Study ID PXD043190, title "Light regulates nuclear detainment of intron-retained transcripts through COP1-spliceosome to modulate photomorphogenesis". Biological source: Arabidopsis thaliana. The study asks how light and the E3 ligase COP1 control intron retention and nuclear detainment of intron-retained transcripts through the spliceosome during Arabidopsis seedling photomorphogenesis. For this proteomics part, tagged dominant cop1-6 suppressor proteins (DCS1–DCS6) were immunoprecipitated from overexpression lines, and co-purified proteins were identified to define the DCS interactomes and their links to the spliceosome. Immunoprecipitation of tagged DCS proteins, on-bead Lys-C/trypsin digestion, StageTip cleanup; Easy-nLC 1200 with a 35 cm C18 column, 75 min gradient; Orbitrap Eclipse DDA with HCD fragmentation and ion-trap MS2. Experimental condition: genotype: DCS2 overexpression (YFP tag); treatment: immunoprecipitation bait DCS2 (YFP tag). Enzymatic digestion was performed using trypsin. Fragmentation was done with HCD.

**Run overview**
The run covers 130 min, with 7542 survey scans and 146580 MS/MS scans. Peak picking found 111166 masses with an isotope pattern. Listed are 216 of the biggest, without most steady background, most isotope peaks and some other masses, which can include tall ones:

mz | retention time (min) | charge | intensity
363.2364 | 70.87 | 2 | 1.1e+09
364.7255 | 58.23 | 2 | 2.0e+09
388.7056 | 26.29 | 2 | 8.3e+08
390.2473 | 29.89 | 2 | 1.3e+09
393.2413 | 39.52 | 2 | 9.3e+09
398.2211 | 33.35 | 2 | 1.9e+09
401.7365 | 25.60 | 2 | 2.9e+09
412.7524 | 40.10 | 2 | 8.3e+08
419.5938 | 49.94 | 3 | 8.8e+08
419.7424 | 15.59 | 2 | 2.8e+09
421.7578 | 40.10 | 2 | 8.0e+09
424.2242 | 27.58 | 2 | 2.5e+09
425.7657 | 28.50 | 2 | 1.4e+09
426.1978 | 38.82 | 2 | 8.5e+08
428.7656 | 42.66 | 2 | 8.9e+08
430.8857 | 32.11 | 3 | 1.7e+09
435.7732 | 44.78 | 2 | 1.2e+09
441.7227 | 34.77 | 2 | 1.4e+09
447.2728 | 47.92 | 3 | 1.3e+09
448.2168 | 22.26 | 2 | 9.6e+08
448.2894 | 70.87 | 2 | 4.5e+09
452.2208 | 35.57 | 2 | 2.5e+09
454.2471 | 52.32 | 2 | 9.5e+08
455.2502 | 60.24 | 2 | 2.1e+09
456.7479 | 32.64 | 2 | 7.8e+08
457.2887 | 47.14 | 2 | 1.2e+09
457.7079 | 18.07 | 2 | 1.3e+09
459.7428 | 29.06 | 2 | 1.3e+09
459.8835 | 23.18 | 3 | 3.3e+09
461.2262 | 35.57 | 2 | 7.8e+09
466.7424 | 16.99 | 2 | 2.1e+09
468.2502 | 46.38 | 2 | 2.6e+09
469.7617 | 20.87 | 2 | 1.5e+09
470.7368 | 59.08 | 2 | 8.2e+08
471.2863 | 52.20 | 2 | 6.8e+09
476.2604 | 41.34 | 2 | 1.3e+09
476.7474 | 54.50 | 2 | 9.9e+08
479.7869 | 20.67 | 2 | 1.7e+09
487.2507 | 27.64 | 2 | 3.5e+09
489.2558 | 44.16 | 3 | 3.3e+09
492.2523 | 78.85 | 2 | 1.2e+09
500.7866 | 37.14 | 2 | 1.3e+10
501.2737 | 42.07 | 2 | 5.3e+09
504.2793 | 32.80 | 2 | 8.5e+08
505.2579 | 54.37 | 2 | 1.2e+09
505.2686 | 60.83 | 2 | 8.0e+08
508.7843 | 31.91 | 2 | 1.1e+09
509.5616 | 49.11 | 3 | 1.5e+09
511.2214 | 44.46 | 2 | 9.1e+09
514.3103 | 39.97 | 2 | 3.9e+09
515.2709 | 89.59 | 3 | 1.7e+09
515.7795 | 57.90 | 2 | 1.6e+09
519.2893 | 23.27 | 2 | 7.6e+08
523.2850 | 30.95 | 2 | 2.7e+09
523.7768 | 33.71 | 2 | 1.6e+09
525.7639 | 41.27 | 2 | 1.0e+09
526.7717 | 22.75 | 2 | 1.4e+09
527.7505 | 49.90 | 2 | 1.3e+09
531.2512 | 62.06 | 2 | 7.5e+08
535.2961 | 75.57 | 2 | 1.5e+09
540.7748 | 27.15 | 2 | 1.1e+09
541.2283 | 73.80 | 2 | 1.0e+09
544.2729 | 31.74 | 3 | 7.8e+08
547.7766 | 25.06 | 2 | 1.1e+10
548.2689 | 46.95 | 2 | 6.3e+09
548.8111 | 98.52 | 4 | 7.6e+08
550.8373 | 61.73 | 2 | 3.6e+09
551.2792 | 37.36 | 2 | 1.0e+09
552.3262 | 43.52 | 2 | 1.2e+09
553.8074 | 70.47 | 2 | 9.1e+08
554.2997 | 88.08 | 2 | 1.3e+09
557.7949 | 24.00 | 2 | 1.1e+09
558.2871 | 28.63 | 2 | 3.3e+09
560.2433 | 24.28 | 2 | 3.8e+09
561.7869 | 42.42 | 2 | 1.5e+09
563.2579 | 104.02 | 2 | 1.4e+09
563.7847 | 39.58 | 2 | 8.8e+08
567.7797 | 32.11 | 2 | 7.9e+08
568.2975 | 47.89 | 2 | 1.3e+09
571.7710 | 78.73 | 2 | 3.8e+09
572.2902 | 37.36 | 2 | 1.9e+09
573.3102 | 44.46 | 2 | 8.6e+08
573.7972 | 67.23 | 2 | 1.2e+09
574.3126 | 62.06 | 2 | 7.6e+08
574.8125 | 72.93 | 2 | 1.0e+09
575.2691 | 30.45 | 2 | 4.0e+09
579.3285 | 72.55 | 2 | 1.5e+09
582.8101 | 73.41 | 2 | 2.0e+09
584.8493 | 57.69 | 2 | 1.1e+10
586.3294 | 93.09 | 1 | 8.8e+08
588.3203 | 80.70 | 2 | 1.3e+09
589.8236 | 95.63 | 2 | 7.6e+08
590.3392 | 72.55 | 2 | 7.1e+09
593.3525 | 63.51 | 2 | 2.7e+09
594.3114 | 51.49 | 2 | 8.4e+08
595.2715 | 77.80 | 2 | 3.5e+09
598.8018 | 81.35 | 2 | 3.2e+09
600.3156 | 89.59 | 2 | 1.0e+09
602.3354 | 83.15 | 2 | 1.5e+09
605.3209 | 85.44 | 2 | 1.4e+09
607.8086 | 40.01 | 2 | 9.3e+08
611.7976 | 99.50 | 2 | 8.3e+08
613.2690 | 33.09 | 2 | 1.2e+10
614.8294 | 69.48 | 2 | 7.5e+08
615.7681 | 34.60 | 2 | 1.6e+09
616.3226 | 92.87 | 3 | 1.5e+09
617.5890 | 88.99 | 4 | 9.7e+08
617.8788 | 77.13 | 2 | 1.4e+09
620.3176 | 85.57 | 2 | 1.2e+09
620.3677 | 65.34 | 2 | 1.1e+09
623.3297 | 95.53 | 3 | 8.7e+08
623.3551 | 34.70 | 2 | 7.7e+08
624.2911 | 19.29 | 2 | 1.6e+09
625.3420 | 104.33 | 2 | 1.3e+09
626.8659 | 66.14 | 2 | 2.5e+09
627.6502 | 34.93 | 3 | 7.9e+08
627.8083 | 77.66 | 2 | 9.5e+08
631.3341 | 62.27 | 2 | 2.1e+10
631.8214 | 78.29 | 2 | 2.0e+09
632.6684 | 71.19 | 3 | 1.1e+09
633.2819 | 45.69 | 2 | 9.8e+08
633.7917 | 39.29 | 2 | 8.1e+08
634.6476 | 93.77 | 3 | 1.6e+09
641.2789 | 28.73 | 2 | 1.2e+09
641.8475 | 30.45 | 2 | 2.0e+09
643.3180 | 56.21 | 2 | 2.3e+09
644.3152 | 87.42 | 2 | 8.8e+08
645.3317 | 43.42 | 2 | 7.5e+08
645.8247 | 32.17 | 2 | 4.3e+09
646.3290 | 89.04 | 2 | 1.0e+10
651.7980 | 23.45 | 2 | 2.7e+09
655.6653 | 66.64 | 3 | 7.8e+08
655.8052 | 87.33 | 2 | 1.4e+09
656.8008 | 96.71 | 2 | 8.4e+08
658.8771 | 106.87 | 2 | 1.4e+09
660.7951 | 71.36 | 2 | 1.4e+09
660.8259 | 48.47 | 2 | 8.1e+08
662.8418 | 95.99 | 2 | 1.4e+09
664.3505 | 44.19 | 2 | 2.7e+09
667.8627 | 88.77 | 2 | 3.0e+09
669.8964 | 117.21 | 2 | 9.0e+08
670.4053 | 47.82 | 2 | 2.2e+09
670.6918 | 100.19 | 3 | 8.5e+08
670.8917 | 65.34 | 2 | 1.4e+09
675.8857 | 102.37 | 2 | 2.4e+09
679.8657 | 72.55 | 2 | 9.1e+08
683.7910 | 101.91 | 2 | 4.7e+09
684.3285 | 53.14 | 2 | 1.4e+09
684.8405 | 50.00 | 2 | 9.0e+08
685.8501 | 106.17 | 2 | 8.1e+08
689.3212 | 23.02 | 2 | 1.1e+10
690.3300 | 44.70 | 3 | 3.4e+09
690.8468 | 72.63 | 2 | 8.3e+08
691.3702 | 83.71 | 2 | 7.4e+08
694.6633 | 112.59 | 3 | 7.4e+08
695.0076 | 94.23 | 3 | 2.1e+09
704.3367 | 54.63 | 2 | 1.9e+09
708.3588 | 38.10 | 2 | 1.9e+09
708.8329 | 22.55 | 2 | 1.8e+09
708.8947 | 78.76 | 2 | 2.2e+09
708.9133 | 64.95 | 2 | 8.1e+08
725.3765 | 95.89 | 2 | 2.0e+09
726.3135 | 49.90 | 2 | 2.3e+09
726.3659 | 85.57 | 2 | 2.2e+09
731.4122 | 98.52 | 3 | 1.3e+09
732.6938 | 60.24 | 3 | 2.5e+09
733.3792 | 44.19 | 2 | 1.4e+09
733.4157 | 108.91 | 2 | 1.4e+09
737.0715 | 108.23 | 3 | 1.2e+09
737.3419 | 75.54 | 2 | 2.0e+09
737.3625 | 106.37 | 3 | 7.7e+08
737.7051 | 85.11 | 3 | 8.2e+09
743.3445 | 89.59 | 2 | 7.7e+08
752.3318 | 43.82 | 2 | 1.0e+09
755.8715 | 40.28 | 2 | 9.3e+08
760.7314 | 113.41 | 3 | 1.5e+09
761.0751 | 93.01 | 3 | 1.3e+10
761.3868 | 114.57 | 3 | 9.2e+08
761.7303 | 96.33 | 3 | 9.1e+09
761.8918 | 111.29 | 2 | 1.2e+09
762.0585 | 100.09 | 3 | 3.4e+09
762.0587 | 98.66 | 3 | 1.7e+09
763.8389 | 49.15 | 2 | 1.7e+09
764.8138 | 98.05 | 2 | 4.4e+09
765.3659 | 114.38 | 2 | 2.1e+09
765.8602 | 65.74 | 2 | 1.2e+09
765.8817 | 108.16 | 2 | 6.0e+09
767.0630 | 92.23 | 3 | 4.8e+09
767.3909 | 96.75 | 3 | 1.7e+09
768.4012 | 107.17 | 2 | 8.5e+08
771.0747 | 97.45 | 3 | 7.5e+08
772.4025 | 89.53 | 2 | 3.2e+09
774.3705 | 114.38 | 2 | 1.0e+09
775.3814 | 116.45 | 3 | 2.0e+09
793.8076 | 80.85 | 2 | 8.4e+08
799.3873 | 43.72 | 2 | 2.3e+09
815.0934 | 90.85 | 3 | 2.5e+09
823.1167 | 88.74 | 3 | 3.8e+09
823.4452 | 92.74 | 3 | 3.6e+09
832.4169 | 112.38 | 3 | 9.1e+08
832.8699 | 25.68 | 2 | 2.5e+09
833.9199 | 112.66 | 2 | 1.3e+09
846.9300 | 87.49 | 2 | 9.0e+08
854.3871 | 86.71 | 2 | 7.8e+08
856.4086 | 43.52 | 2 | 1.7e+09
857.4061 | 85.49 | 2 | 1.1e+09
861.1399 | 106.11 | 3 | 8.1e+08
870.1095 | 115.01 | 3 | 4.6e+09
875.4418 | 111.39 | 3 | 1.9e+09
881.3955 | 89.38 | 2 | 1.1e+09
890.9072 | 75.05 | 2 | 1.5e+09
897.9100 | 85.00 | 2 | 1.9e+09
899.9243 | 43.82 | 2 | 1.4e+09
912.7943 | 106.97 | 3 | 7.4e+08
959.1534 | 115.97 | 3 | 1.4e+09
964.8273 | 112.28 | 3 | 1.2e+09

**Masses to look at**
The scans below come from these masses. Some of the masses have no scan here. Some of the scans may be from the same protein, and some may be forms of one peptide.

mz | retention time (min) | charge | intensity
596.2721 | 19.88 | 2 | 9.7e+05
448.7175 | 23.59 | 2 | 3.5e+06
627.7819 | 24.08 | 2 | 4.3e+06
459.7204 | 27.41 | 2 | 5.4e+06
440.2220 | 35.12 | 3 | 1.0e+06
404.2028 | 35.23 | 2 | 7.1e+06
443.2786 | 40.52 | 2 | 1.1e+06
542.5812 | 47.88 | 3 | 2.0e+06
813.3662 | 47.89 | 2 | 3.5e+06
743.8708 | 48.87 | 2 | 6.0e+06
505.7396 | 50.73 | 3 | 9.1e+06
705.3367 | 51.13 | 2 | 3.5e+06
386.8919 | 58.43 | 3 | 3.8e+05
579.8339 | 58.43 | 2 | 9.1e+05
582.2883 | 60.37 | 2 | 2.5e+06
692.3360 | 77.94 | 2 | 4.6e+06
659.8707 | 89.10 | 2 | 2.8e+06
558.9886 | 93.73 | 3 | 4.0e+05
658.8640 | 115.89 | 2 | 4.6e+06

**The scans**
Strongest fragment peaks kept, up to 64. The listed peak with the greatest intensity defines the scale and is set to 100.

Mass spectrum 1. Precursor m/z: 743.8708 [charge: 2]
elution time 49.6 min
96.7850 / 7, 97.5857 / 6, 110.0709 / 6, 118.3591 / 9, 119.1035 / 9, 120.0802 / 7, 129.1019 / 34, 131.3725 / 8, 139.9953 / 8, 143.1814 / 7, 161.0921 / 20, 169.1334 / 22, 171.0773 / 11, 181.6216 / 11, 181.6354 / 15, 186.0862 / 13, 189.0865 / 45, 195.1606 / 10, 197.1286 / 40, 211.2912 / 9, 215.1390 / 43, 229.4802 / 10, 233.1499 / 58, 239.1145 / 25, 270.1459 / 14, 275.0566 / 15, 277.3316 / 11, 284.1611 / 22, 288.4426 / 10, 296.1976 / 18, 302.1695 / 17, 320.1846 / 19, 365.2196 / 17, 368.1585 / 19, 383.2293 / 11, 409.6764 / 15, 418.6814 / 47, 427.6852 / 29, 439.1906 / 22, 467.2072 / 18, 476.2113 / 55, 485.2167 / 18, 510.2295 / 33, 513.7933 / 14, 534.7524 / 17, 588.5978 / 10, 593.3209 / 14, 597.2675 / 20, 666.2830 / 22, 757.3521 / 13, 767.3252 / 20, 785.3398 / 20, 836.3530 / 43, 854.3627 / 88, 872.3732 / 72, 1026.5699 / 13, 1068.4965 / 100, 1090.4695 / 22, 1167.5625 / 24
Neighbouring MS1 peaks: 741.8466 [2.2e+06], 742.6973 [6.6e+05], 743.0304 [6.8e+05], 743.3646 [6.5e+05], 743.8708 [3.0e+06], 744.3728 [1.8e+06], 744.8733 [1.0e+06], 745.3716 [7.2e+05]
Peak labels: y(2) +TL 233.1499, y(3) +S 320.1846, b(2) +TH 239.1145, b(3) +E 368.1585, b(4) +A 439.1906, b(5) +A 510.2295, b(6) +S 597.2675, b(8) +ST 785.3398, b(9) +S 872.3732, b(10)++ +P 485.2167, b(11) +V 1068.4965, b(11)++ 534.7524, b(12) +V 1167.5625, y(2)-H2O 215.1390, y(3)-H2O 302.1695, b(7)-H2O 666.2830, b(8)-H2O 767.3252, b(9)-H2O 854.3627, b(9)-H2O++ 427.6852, b(10)-H2O++ 476.2113, a(8) 757.3521, internal ST-CO 161.0921, internal PV-CO 169.1334, internal ST-H2O 171.0773, internal ST 189.0865, internal PV 197.1286, internal SPV 284.1611, internal PVV 296.1976, internal SPVV 383.2293, imm. H 110.0709
Top candidate: THEAASSTSPVVSTL
How sure: high
Source protein: Outer envelope protein 64, chloroplastic (OEP64, Q9LVH5)

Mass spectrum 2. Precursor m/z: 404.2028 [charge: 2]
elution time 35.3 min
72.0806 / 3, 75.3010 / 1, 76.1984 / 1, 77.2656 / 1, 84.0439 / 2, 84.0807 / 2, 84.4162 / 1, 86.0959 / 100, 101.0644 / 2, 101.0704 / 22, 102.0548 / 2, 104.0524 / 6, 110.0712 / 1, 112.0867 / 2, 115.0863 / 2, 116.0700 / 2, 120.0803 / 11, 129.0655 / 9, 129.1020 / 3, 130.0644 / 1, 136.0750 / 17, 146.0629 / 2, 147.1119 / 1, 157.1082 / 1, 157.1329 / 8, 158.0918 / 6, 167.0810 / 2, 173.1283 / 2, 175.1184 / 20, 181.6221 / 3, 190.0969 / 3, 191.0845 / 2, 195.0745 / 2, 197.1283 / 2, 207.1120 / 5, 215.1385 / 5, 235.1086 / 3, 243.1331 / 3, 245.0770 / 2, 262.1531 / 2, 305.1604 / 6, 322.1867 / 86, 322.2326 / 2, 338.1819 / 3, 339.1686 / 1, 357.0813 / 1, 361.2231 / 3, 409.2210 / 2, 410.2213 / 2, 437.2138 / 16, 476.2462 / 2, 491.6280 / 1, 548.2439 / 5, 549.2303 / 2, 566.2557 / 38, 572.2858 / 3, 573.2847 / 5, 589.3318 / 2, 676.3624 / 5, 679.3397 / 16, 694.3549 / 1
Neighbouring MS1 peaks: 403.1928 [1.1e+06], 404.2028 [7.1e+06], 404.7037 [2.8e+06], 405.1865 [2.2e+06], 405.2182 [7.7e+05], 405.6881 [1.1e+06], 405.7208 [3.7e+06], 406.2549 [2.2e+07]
Peak labels: y(1) +R 175.1184, y(2) +F 322.1867, y(3) +D 437.2138, y(4) +E 566.2557, y(5) +I 679.3397, b(2) +GA 129.0655, y(1)-H2O 157.1082, y(1)-NH3 158.0918, y(2)-NH3 305.1604, y(4)-H2O 548.2439, y(4)-NH3 549.2303, a(2) 101.0704, internal IE-CO 215.1385, internal IE 243.1331, internal ED 245.0770, imm. E-H2O 84.0439, imm. L/I 86.0959, imm. E 102.0548, imm. R-NH3 112.0867, imm. F 120.0803
Top candidate: GAIEDFR
How sure: high
Source protein: Outer envelope protein 64, chloroplastic (OEP64, Q9LVH5)

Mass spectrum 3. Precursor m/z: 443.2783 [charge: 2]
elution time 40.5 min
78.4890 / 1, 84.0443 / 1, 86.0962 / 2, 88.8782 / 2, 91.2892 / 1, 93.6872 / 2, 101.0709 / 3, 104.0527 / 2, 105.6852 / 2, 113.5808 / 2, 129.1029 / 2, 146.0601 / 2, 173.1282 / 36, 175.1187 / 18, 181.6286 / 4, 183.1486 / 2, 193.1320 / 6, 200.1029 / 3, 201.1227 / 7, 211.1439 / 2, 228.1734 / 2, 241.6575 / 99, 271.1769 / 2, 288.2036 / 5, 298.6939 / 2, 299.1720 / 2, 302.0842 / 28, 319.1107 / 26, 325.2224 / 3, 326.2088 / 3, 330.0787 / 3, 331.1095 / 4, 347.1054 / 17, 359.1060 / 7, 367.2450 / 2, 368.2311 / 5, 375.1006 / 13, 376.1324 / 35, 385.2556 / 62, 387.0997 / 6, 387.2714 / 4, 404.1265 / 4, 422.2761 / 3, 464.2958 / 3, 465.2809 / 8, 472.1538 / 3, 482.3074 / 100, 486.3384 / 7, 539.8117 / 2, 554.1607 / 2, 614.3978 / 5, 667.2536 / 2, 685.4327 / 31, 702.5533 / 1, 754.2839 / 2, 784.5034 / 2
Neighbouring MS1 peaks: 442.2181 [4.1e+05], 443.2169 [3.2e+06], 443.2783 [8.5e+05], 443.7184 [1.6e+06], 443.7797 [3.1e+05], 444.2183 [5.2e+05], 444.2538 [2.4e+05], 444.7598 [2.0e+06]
Peak labels: y(1) +R 175.1187, y(2) +L 288.2036, y(3) +V 387.2714, y(4) +V 486.3384, y(5) +Q 614.3978, y(6) +A 685.4327, y(7) +V 784.5034, b(2) +TV 201.1227, y(2)-NH3 271.1769, a(2) 173.1282, imm. Q-NH3 84.0443, imm. L/I 86.0962, imm. Q 101.0709
Top candidate: TVAQVVLR
How sure: high
Source protein: Putative NADPH dependent mannose 6-phosphate reductase (Q8LBG6)

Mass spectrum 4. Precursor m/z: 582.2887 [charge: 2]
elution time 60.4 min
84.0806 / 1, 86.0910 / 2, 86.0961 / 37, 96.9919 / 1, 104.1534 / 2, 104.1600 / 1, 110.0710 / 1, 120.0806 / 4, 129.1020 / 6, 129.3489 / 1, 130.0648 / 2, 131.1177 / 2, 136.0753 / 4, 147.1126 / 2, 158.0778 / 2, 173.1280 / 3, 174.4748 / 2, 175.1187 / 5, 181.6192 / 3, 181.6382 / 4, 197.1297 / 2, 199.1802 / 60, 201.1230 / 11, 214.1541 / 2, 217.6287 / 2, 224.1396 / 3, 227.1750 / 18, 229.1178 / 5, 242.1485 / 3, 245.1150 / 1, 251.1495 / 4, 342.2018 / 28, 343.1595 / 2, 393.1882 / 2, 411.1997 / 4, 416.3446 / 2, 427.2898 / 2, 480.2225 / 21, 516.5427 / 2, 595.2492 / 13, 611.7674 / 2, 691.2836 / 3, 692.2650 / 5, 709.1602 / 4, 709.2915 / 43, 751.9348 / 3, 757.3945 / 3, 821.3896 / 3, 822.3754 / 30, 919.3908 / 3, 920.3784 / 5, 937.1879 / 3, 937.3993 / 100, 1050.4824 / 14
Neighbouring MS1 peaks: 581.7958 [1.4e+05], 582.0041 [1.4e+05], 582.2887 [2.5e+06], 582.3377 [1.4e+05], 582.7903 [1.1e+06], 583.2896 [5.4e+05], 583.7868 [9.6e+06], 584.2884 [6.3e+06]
Peak labels: y(1) +R 175.1187, y(3) +MS 393.1882, y(4) +S 480.2225, y(5) +D 595.2492, y(6) +N 709.2915, y(7) +I 822.3754, y(8) +D 937.3993, y(9) +L 1050.4824, b(2) +LL 227.1750, b(3) +D 342.2018, y(6)-H2O 691.2836, y(6)-NH3 692.2650, y(8)-H2O 919.3908, y(8)-NH3 920.3784, a(2) 199.1802, internal LD-CO 201.1230, internal LD 229.1178, internal DIN 343.1595, imm. L/I 86.0961
Top candidate: LLDINDSMSR
How sure: high
Source protein: Golgi SNAP receptor complex member 1-2 (GOS12, O22151)

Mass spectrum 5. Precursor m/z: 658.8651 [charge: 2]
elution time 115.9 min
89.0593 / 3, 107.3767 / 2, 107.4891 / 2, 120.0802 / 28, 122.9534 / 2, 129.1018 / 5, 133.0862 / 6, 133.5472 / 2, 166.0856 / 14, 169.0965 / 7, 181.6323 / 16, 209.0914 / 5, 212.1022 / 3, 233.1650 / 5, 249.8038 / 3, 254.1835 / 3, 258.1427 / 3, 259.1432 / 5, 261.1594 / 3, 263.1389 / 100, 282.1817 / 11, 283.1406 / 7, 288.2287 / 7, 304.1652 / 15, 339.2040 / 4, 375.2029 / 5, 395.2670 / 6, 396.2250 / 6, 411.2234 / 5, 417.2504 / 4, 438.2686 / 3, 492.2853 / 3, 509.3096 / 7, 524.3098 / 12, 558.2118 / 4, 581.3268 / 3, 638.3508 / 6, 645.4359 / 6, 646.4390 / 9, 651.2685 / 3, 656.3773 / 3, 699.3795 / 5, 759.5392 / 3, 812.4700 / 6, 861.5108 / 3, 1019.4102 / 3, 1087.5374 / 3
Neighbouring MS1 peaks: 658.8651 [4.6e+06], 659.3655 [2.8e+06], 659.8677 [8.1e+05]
Peak labels: y(1) +F 166.0856, y(2) +P 263.1389, b(3) +GVF 304.1652, b(4) +I 417.2504, b(7) +NPA 699.3795, b(8) +I 812.4700, a(2) 129.1018, internal PA 169.0965, internal NP 212.1022, internal FI-CO 233.1650, internal FI 261.1594, internal PAI 282.1817, internal NPA 283.1406, internal FIN 375.2029, internal PAII 395.2670, internal INPA 396.2250, internal PAIIE 524.3098, imm. F 120.0802
Top candidate: GVFINPAIIEPF
How sure: high
Source protein: Sucrose-phosphate synthase 1 (SPS1, Q94BT0)

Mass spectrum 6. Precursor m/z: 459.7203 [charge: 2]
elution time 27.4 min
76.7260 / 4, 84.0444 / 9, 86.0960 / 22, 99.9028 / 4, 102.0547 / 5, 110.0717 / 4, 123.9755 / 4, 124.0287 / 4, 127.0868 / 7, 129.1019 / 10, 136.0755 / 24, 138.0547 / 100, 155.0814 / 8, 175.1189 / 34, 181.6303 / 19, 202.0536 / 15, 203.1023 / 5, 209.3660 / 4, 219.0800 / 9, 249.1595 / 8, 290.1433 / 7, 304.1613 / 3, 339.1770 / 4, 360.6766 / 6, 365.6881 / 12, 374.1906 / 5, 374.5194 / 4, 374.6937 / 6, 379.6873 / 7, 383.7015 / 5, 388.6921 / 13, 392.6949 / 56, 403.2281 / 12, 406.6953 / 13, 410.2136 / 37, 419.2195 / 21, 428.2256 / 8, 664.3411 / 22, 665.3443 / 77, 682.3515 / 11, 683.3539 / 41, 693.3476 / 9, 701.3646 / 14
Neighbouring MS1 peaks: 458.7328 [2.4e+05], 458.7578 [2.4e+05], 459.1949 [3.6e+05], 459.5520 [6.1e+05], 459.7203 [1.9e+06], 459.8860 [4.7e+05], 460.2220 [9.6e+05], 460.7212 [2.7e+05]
Peak labels: none
Top candidate: not identified

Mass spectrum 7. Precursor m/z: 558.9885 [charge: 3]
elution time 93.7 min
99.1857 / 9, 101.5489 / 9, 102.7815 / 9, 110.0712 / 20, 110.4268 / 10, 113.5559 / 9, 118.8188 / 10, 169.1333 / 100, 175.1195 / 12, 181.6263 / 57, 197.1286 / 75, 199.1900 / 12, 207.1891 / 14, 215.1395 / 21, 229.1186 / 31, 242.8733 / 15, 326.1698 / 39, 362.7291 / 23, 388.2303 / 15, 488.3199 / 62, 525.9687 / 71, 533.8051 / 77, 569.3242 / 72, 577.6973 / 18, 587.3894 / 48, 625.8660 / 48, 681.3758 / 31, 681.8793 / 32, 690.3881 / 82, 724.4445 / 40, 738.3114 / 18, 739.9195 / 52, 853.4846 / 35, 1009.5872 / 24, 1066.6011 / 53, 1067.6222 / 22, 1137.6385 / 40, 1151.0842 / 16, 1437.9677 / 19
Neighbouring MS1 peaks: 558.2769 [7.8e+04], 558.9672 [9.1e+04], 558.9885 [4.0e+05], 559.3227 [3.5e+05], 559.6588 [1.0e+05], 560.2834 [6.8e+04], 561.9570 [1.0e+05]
Peak labels: y(1) +R 175.1195, y(4) +LSI 488.3199, y(5) +V 587.3894, y(6) +H 724.4445, y(6)++ 362.7291, y(7) +E 853.4846, y(9) +GV 1009.5872, y(10) +G 1066.6011, y(10)++ 533.8051, y(11) +A 1137.6385, y(11)++ 569.3242, y(12)++ +L 625.8660, y(13)++ +E 690.3881, y(14)++ +V 739.9195, y(15)+++ +P 525.9687, b(2) +VP 197.1286, y(13)-H2O++ 681.3758, y(13)-NH3++ 681.8793, a(2) 169.1333, internal VE 229.1186, internal PVE 326.1698, imm. H 110.0712
Top candidate: VPVELAGGVEHVLSIR
How sure: high
Source protein: Pleckstrin homology (PH) domain-containing protein (DL4605C, F4JNE2)

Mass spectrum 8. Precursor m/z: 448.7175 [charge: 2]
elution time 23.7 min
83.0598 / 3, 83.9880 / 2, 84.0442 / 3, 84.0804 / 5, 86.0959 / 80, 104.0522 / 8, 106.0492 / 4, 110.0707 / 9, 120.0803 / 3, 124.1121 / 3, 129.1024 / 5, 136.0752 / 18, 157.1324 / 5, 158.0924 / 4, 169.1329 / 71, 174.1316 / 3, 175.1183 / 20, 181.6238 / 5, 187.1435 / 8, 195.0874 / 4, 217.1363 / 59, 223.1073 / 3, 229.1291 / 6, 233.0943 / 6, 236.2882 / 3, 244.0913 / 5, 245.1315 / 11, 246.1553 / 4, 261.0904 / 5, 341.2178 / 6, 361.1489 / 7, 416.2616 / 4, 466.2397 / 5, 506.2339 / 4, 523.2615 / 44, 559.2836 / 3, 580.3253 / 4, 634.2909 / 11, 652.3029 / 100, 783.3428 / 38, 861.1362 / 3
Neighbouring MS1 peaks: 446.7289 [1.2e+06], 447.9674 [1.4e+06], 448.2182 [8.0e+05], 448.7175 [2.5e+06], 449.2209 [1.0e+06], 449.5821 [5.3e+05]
Peak labels: y(1) +R 175.1183, y(2) +A 246.1553, y(4) +GY 466.2397, y(5) +G 523.2615, y(6) +E 652.3029, y(7) +M 783.3428, b(2) +IM 245.1315, y(1)-NH3 158.0924, y(2)-NH3 229.1291, y(5)-NH3 506.2339, y(6)-H2O 634.2909, a(2) 217.1363, internal ME-CO 233.0943, internal EGG 244.0913, internal ME 261.0904, imm. E-H2O 84.0442, imm. L/I 86.0959, imm. M 104.0522, imm. Y 136.0752
Top candidate: IMEGGYAR
How sure: high
Source protein: Arginase 2, chloroplastic/mitochondrial (ARGAH2, Q9ZPF5) (or a close relative)

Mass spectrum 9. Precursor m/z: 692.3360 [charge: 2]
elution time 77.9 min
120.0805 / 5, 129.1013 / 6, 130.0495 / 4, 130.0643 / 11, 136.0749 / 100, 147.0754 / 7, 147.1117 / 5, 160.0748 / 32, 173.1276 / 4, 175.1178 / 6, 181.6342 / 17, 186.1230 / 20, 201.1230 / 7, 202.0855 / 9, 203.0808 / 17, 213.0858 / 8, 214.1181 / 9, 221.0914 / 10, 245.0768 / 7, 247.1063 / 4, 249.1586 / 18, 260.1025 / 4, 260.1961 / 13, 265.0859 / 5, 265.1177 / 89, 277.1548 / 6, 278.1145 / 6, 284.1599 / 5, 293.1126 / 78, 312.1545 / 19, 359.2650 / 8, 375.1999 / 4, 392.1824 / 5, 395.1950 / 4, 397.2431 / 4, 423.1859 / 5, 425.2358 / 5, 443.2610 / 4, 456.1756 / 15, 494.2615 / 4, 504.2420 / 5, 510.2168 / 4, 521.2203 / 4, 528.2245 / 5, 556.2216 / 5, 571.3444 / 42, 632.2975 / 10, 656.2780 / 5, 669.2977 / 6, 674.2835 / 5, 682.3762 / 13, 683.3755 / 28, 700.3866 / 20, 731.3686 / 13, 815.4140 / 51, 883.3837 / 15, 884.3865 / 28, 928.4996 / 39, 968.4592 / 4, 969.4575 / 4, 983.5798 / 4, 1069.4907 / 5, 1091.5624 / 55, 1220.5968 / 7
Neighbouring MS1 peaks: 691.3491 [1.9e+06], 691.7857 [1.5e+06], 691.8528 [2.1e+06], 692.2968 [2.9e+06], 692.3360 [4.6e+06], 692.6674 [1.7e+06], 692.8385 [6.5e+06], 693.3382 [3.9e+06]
Peak labels: y(1) +K 147.1117, y(2) +L 260.1961, y(3) +V 359.2650, y(5) +PD 571.3444, y(6) +E 700.3866, y(7) +D 815.4140, y(8) +L 928.4996, y(9) +Y 1091.5624, y(10) +E 1220.5968, b(2) +YE 293.1126, b(3) +Y 456.1756, y(1)-H2O 129.1013, y(6)-H2O 682.3762, a(2) 265.1177, internal PD 213.0858, internal DE 245.0768, internal YL-CO 249.1586, internal YL 277.1548, internal PDV 312.1545, internal YLD 392.1824, internal PDVL 425.2358, internal EYLD 521.2203, imm. Y 136.0749
Top candidate: YEYLDEPDVLK
How sure: high
Source protein: Glutathione S-transferase U13 (GSTU13, Q9FUS6)

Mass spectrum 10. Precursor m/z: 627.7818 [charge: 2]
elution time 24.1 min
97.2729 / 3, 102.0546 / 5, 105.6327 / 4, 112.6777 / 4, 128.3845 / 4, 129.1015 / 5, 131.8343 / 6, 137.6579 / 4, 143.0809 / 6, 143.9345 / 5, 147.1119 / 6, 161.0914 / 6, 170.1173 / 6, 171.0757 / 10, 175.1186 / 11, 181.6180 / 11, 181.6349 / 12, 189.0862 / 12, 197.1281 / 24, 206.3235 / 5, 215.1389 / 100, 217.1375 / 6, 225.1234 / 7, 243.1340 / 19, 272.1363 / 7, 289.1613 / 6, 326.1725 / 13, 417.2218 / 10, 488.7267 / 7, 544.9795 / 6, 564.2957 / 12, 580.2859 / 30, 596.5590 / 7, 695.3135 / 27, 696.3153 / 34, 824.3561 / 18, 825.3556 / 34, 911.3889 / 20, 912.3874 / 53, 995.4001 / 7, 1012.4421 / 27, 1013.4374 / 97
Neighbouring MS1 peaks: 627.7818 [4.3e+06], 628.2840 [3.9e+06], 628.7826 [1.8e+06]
Peak labels: y(1) +R 175.1186, y(2) +N 289.1613, y(3) +Q 417.2218, y(4) +Y 580.2859, y(5) +D 695.3135, y(6) +E 824.3561, y(7) +S 911.3889, y(8) +T 1012.4421, b(2) +EI 243.1340, y(2)-NH3 272.1363, b(2)-H2O 225.1234, b(3)-H2O 326.1725, a(1) 102.0546, a(2) 215.1389, internal TS-CO 161.0914, internal TS-H2O 171.0757, internal TS 189.0862
Top candidate: EITSEDYQNR
How sure: high
Source protein: Outer envelope protein 64, chloroplastic (OEP64, Q9LVH5)

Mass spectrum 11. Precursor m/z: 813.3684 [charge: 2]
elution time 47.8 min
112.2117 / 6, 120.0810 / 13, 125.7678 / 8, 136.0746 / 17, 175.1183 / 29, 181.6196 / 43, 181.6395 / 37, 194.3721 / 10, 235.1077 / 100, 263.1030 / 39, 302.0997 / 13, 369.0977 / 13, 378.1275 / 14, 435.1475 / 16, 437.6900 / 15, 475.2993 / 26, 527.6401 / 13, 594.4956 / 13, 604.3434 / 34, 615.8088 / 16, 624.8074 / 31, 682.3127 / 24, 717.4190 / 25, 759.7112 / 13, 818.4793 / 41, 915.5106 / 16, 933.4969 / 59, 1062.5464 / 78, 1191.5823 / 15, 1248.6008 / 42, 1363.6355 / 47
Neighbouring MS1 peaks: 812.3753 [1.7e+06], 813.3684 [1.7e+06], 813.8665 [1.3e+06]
Peak labels: y(1) +R 175.1183, y(4) +ATK 475.2993, y(5) +E 604.3434, y(6) +L 717.4190, y(7) +T 818.4793, y(8) +D 933.4969, y(9) +E 1062.5464, y(10) +E 1191.5823, y(11) +G 1248.6008, y(11)++ 624.8074, y(12) +D 1363.6355, y(12)++ 682.3127, b(2) +DF 263.1030, b(3) +D 378.1275, b(4) +G 435.1475, y(11)-H2O++ 615.8088, a(2) 235.1077, internal DGE 302.0997, imm. F 120.0810
Top candidate: DFDGEEDTLEATKR
How sure: high
Source protein: Sucrose-phosphate synthase 1 (SPS1, Q94BT0)

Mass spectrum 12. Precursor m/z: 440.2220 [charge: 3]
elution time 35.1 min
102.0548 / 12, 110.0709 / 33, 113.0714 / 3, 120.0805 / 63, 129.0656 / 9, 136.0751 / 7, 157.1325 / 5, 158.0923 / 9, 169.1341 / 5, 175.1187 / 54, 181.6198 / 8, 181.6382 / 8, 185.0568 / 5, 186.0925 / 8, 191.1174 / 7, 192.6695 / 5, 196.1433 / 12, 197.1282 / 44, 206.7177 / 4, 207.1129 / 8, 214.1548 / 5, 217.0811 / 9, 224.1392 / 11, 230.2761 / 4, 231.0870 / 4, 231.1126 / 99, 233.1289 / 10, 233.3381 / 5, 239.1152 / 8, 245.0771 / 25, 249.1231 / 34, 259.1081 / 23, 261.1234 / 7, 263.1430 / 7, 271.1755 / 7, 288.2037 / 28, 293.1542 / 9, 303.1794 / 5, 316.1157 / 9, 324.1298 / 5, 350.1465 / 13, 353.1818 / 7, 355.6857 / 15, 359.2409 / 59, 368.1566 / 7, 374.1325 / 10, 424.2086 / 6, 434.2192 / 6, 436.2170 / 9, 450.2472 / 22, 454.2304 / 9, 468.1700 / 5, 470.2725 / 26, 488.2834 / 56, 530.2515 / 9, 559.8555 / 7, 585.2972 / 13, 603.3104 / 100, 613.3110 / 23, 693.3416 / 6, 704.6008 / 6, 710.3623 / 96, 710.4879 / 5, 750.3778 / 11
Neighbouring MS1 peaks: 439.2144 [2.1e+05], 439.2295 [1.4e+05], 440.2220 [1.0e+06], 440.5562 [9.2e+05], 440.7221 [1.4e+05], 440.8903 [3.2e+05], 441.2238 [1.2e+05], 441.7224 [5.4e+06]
Peak labels: y(1) +R 175.1187, y(2) +Q 303.1794, y(3) +F 450.2472, y(4) +Y 613.3110, y(5) +P 710.3623, y(5)++ 355.6857, y(6)++ +H 424.2086, y(1)-NH3 158.0923, y(5)-NH3 693.3416, y(8)-H2O++ 530.2515, b(2)-H2O 224.1392, b(3)-H2O 353.1818, b(4)-H2O 454.2304, a(2) 214.1548, precursor-H2O+++ 434.2192, internal ETH-H2O 350.1465, internal ETH 368.1566, imm. E 102.0548, imm. H 110.0709, imm. F 120.0805, imm. Y 136.0751
Top candidate: QIETHPYFQR
How sure: high
Source protein: Putative NADPH dependent mannose 6-phosphate reductase (Q8LBG6)

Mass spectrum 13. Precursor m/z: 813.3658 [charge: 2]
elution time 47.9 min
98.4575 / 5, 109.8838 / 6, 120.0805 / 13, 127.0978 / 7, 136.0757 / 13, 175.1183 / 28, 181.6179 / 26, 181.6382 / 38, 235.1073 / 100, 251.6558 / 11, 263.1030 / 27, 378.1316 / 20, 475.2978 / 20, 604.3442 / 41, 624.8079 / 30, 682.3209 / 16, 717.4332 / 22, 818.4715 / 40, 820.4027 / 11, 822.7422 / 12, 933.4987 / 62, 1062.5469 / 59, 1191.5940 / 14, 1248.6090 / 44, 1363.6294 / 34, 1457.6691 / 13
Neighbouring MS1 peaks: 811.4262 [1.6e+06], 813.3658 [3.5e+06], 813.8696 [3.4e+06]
The same precursor as scan 11 and at about the same time. Recurring here: scan 11's y(7), y(8), y(9), y(10), y(11), y(11)++, y(12) and y(12)++.
Peak labels: y(1) +R 175.1183, y(4) +ATK 475.2978, y(5) +E 604.3442, y(6) +L 717.4332, y(7) +T 818.4715, y(8) +D 933.4987, y(9) +E 1062.5469, y(10) +E 1191.5940, y(11) +G 1248.6090, y(11)++ 624.8079, y(12) +D 1363.6294, y(12)++ 682.3209, b(2) +DF 263.1030, b(3) +D 378.1316, a(2) 235.1073, imm. F 120.0805
Top candidate: DFDGEEDTLEATKR
How sure: high
Source protein: Sucrose-phosphate synthase 1 (SPS1, Q94BT0)

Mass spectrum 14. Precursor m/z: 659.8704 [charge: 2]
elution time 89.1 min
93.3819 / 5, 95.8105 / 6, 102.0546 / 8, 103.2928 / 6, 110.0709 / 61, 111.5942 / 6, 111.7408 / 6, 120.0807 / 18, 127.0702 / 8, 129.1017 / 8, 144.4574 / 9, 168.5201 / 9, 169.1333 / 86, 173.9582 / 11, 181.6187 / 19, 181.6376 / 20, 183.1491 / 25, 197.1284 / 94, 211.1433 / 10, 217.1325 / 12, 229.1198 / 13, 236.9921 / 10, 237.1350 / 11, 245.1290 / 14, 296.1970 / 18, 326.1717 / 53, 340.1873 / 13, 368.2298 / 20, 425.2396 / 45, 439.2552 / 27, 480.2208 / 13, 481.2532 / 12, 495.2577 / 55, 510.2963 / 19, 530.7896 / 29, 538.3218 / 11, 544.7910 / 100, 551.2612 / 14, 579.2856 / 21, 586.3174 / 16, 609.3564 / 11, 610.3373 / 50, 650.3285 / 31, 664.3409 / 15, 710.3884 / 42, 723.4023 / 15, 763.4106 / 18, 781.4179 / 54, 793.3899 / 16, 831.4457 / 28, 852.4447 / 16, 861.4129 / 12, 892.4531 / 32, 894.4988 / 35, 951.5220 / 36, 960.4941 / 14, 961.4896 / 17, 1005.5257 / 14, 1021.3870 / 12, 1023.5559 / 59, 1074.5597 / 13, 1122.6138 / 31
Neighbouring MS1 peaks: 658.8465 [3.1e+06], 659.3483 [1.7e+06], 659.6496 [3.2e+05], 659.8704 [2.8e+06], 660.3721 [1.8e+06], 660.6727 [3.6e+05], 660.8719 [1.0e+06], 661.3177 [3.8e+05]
Relative to scan 7, this peptide measures about 356.22 Da lighter. Shared peaks include that scan's b(2). Moved by the same mass: that scan's y(6) to 368.2298 (y(3) here), y(10) to 710.3884 (y(7) here), y(11) to 781.4179 (y(8) here).
Peak labels: y(3) +HVL 368.2298, y(7) 710.3884, y(8) +A 781.4179, y(9) +L 894.4988, y(10) +E 1023.5559, y(11) +V 1122.6138, y(12)++ +P 610.3373, b(2) +VP 197.1284, b(3) +V 296.1970, b(4) +E 425.2396, b(5) +L 538.3218, b(6) +A 609.3564, b(8) +GG 723.4023, b(10) +VE 951.5220, b(11)++ +H 544.7910, y(8)-H2O 763.4106, y(10)-H2O 1005.5257, a(2) 169.1333, internal VE 229.1198, internal HV 237.1350, internal PVE 326.1717, internal PVEL 439.2552, imm. E 102.0546, imm. H 110.0709
Top candidate: VPVELAGGVEHVL
How sure: high
Source protein: Pleckstrin homology (PH) domain-containing protein (DL4605C, F4JNE2)

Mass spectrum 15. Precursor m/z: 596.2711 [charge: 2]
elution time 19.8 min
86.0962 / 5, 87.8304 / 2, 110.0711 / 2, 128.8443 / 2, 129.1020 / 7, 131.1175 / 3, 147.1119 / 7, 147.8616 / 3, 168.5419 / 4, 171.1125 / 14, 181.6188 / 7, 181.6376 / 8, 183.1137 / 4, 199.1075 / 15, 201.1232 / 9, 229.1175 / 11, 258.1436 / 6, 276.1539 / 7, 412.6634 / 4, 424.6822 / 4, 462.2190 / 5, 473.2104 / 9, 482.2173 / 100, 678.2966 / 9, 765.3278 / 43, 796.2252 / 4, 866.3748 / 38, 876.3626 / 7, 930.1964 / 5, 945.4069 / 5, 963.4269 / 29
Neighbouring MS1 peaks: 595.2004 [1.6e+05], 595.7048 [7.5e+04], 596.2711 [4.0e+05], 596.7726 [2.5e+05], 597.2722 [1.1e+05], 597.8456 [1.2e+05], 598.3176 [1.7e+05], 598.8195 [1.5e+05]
Peak labels: y(1) +K 147.1119, y(2) +E 276.1539, y(4) +GE 462.2190, y(6) +SE 678.2966, y(7) +S 765.3278, y(8) +T 866.3748, y(9) +P 963.4269, y(9)++ 482.2173, b(2) +LD 229.1175, y(1)-H2O 129.1020, y(2)-H2O 258.1436, y(8)-H2O++ 424.6822, y(9)-H2O 945.4069, y(9)-H2O++ 473.2104, a(2) 201.1232, internal PT-CO 171.1125, internal PT 199.1075, imm. L/I 86.0962
Top candidate: LDPTSSEGEEK
How sure: high
Source protein: Pleckstrin homology (PH) domain-containing protein (DL4605C, F4JNE2)

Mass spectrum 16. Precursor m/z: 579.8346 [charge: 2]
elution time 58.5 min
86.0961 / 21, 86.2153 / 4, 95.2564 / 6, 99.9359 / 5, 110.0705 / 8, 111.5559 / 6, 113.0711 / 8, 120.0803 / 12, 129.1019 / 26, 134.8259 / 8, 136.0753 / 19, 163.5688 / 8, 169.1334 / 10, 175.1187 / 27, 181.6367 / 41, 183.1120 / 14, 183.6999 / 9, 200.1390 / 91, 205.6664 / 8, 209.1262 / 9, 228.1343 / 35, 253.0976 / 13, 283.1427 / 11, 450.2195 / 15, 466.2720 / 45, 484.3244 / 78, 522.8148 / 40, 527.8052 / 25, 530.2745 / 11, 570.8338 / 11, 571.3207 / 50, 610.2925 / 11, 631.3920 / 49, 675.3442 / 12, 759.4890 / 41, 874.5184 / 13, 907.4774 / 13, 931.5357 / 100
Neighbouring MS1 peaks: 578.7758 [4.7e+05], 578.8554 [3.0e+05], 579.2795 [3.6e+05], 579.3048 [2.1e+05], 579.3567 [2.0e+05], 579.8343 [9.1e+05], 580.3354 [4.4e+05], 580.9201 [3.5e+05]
Peak labels: y(1) +R 175.1187, y(4) +PVI 484.3244, y(5) +F 631.3920, y(6) +K 759.4890, y(7) +D 874.5184, y(8) +G 931.5357, y(8)++ 466.2720, y(9)++ +L 522.8148, b(2) +NL 228.1343, b(6) 675.3442, a(2) 200.1390, precursor-H2O++ 570.8338, precursor-NH3++ 571.3207, imm. L/I 86.0961, imm. F 120.0803
Top candidate: NLGDKFPVIR
How sure: high
Source protein: Golgi SNAP receptor complex member 1-2 (GOS12, O22151)

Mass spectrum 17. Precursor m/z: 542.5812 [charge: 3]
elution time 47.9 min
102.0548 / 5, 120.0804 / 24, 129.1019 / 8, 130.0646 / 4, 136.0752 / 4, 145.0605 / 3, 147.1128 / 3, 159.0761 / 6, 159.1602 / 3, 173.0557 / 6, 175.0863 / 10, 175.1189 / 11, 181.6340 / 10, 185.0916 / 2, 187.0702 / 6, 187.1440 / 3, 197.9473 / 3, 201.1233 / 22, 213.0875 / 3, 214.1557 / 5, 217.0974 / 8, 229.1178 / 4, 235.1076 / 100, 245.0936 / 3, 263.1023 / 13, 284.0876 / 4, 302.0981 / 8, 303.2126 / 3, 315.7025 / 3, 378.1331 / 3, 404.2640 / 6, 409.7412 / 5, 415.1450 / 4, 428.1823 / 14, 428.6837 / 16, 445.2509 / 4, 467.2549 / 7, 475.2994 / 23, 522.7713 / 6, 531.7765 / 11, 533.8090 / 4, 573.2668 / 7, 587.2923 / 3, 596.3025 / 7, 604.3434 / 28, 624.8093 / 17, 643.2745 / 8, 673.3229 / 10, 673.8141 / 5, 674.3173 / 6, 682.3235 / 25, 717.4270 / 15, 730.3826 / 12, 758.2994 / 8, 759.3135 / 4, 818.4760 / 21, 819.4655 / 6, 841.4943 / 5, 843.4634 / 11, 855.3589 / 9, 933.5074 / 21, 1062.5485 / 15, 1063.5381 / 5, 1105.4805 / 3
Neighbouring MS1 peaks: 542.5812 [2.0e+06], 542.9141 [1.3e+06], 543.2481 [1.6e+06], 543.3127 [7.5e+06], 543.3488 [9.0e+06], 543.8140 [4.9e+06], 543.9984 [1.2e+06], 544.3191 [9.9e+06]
The same neutral mass as scan 11, in a different charge state and at about the same time. Shared peaks include that scan's y(4), y(5), y(6), y(7), y(8), y(9), y(11)++ and y(12)++.
Peak labels: y(1) +R 175.1189, y(2) +K 303.2126, y(3) +T 404.2640, y(4) +A 475.2994, y(5) +E 604.3434, y(6) +L 717.4270, y(7) +T 818.4760, y(7)++ 409.7412, y(8) +D 933.5074, y(8)++ 467.2549, y(9) +E 1062.5485, y(9)++ 531.7765, y(10)++ +E 596.3025, y(11)++ +G 624.8093, y(12)++ +D 682.3235, b(2) +DF 263.1023, b(3) +D 378.1331, y(9)-H2O++ 522.7713, y(10)-H2O++ 587.2923, y(12)-H2O++ 673.3229, y(12)-NH3++ 673.8141, b(2)-H2O 245.0936, a(2) 235.1076, internal DG-CO 145.0605, internal GE-CO 159.0761, internal DG 173.0557, internal GE 187.0702, internal DGE-H2O 284.0876, internal DGE 302.0981, imm. E 102.0548, imm. F 120.0804, y(12)-NH3++ isotope 674.3173
Top candidate: DFDGEEDTLEATKR
How sure: high
Source protein: Sucrose-phosphate synthase 1 (SPS1, Q94BT0)

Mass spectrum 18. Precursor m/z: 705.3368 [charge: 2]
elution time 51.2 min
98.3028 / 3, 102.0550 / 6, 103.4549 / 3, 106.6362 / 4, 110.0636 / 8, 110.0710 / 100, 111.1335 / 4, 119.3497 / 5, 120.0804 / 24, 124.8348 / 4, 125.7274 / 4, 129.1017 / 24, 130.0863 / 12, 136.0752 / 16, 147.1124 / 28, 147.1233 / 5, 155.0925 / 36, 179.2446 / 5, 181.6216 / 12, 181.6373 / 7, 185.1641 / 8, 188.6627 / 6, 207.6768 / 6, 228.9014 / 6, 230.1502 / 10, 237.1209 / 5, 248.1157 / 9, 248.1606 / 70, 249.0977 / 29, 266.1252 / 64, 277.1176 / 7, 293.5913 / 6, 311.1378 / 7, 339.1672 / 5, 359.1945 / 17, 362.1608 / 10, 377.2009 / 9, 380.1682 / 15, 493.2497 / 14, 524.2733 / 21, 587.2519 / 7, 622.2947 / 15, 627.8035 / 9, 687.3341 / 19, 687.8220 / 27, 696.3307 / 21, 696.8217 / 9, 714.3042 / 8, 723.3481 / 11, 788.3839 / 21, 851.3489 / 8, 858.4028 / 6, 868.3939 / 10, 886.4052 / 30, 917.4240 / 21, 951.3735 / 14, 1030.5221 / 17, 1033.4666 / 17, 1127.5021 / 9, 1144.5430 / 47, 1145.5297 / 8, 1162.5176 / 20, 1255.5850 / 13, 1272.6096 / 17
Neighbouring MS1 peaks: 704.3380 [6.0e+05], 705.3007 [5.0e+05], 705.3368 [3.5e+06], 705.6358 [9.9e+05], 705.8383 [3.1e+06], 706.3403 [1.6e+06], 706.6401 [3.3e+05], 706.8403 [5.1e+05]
Peak labels: y(1) +K 147.1124, y(2) +T 248.1606, y(3) +E 377.2009, y(4) +F 524.2733, y(5) +Y 687.3341, y(6) +T 788.3839, y(7) +E 917.4240, y(9) +NL 1144.5430, y(10) +Q 1272.6096, b(2) +HQ 266.1252, b(3) +N 380.1682, b(4) +L 493.2497, b(5) +E 622.2947, b(6) +T 723.3481, b(7) +Y 886.4052, b(8) +F 1033.4666, b(9) +E 1162.5176, y(1)-H2O 129.1017, y(1)-NH3 130.0863, y(2)-H2O 230.1502, y(3)-H2O 359.1945, y(10)-NH3 1255.5850, y(10)-H2O++ 627.8035, b(2)-H2O 248.1157, b(2)-NH3 249.0977, b(3)-H2O 362.1608, b(7)-H2O 868.3939, precursor-H2O++ 696.3307, precursor-NH3++ 696.8217, internal FE 277.1176, internal YF 311.1378, imm. E 102.0550, imm. H 110.0710, imm. F 120.0804, imm. Y 136.0752
Top candidate: HQNLETYFETK
How sure: high
Source protein: Outer envelope protein 64, chloroplastic (OEP64, Q9LVH5)

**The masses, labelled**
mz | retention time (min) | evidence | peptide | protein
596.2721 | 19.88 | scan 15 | LDPTSSEGEEK | Pleckstrin homology (PH) domain-containing protein (F4JNE2)
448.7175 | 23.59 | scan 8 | IMEGGYAR | ARGAH2 (or a close relative)
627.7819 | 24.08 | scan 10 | EITSEDYQNR | OEP64
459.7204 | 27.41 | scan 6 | unknown | -
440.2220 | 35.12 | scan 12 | QIETHPYFQR | Putative NADPH dependent mannose 6-phosphate reductase (Q8LBG6)
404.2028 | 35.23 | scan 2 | GAIEDFR | OEP64
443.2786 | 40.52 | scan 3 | TVAQVVLR | Putative NADPH dependent mannose 6-phosphate reductase (Q8LBG6)
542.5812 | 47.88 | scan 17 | DFDGEEDTLEATKR | SPS1
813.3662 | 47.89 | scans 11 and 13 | DFDGEEDTLEATKR | SPS1
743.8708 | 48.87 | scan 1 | THEAASSTSPVVSTL | OEP64
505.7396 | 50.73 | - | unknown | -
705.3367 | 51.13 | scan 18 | HQNLETYFETK | OEP64
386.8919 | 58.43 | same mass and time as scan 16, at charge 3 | NLGDKFPVIR | GOS12
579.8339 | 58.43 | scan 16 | NLGDKFPVIR | GOS12
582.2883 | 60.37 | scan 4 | LLDINDSMSR | GOS12
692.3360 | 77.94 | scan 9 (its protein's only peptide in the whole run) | YEYLDEPDVLK | GSTU13 (rests on one peptide)
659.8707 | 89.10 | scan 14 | VPVELAGGVEHVL | Pleckstrin homology (PH) domain-containing protein (F4JNE2)
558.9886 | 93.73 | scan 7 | VPVELAGGVEHVLSIR | Pleckstrin homology (PH) domain-containing protein (F4JNE2)
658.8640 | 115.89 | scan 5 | GVFINPAIIEPF | SPS1

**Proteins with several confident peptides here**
- Scans 1, 2, 10 and 18: 4 peptides of Outer envelope protein 64, chloroplastic (OEP64, Q9LVH5). These scans cover residues 86-100, 269-279, 389-398 and 560-566 of its 589 residues.
- Scans 3 and 12: 2 peptides of Putative NADPH dependent mannose 6-phosphate reductase (Q8LBG6). These scans cover residues 182-191 and 242-249 of its 309 residues.
- Scans 4 and 16: 2 peptides of Golgi SNAP receptor complex member 1-2 (GOS12, O22151). These scans cover residues 92-101 and 213-222 of its 257 residues.
- Scans 5, 11, 13 and 17: 2 peptides of Sucrose-phosphate synthase 1 (SPS1, Q94BT0). These scans cover residues 570-581 and 773-786 of its 1043 residues.
- Scans 7, 14 and 15: 3 peptides of Pleckstrin homology (PH) domain-containing protein (DL4605C, F4JNE2). These scans cover residues 856-871 and 1050-1060 of its 4219 residues.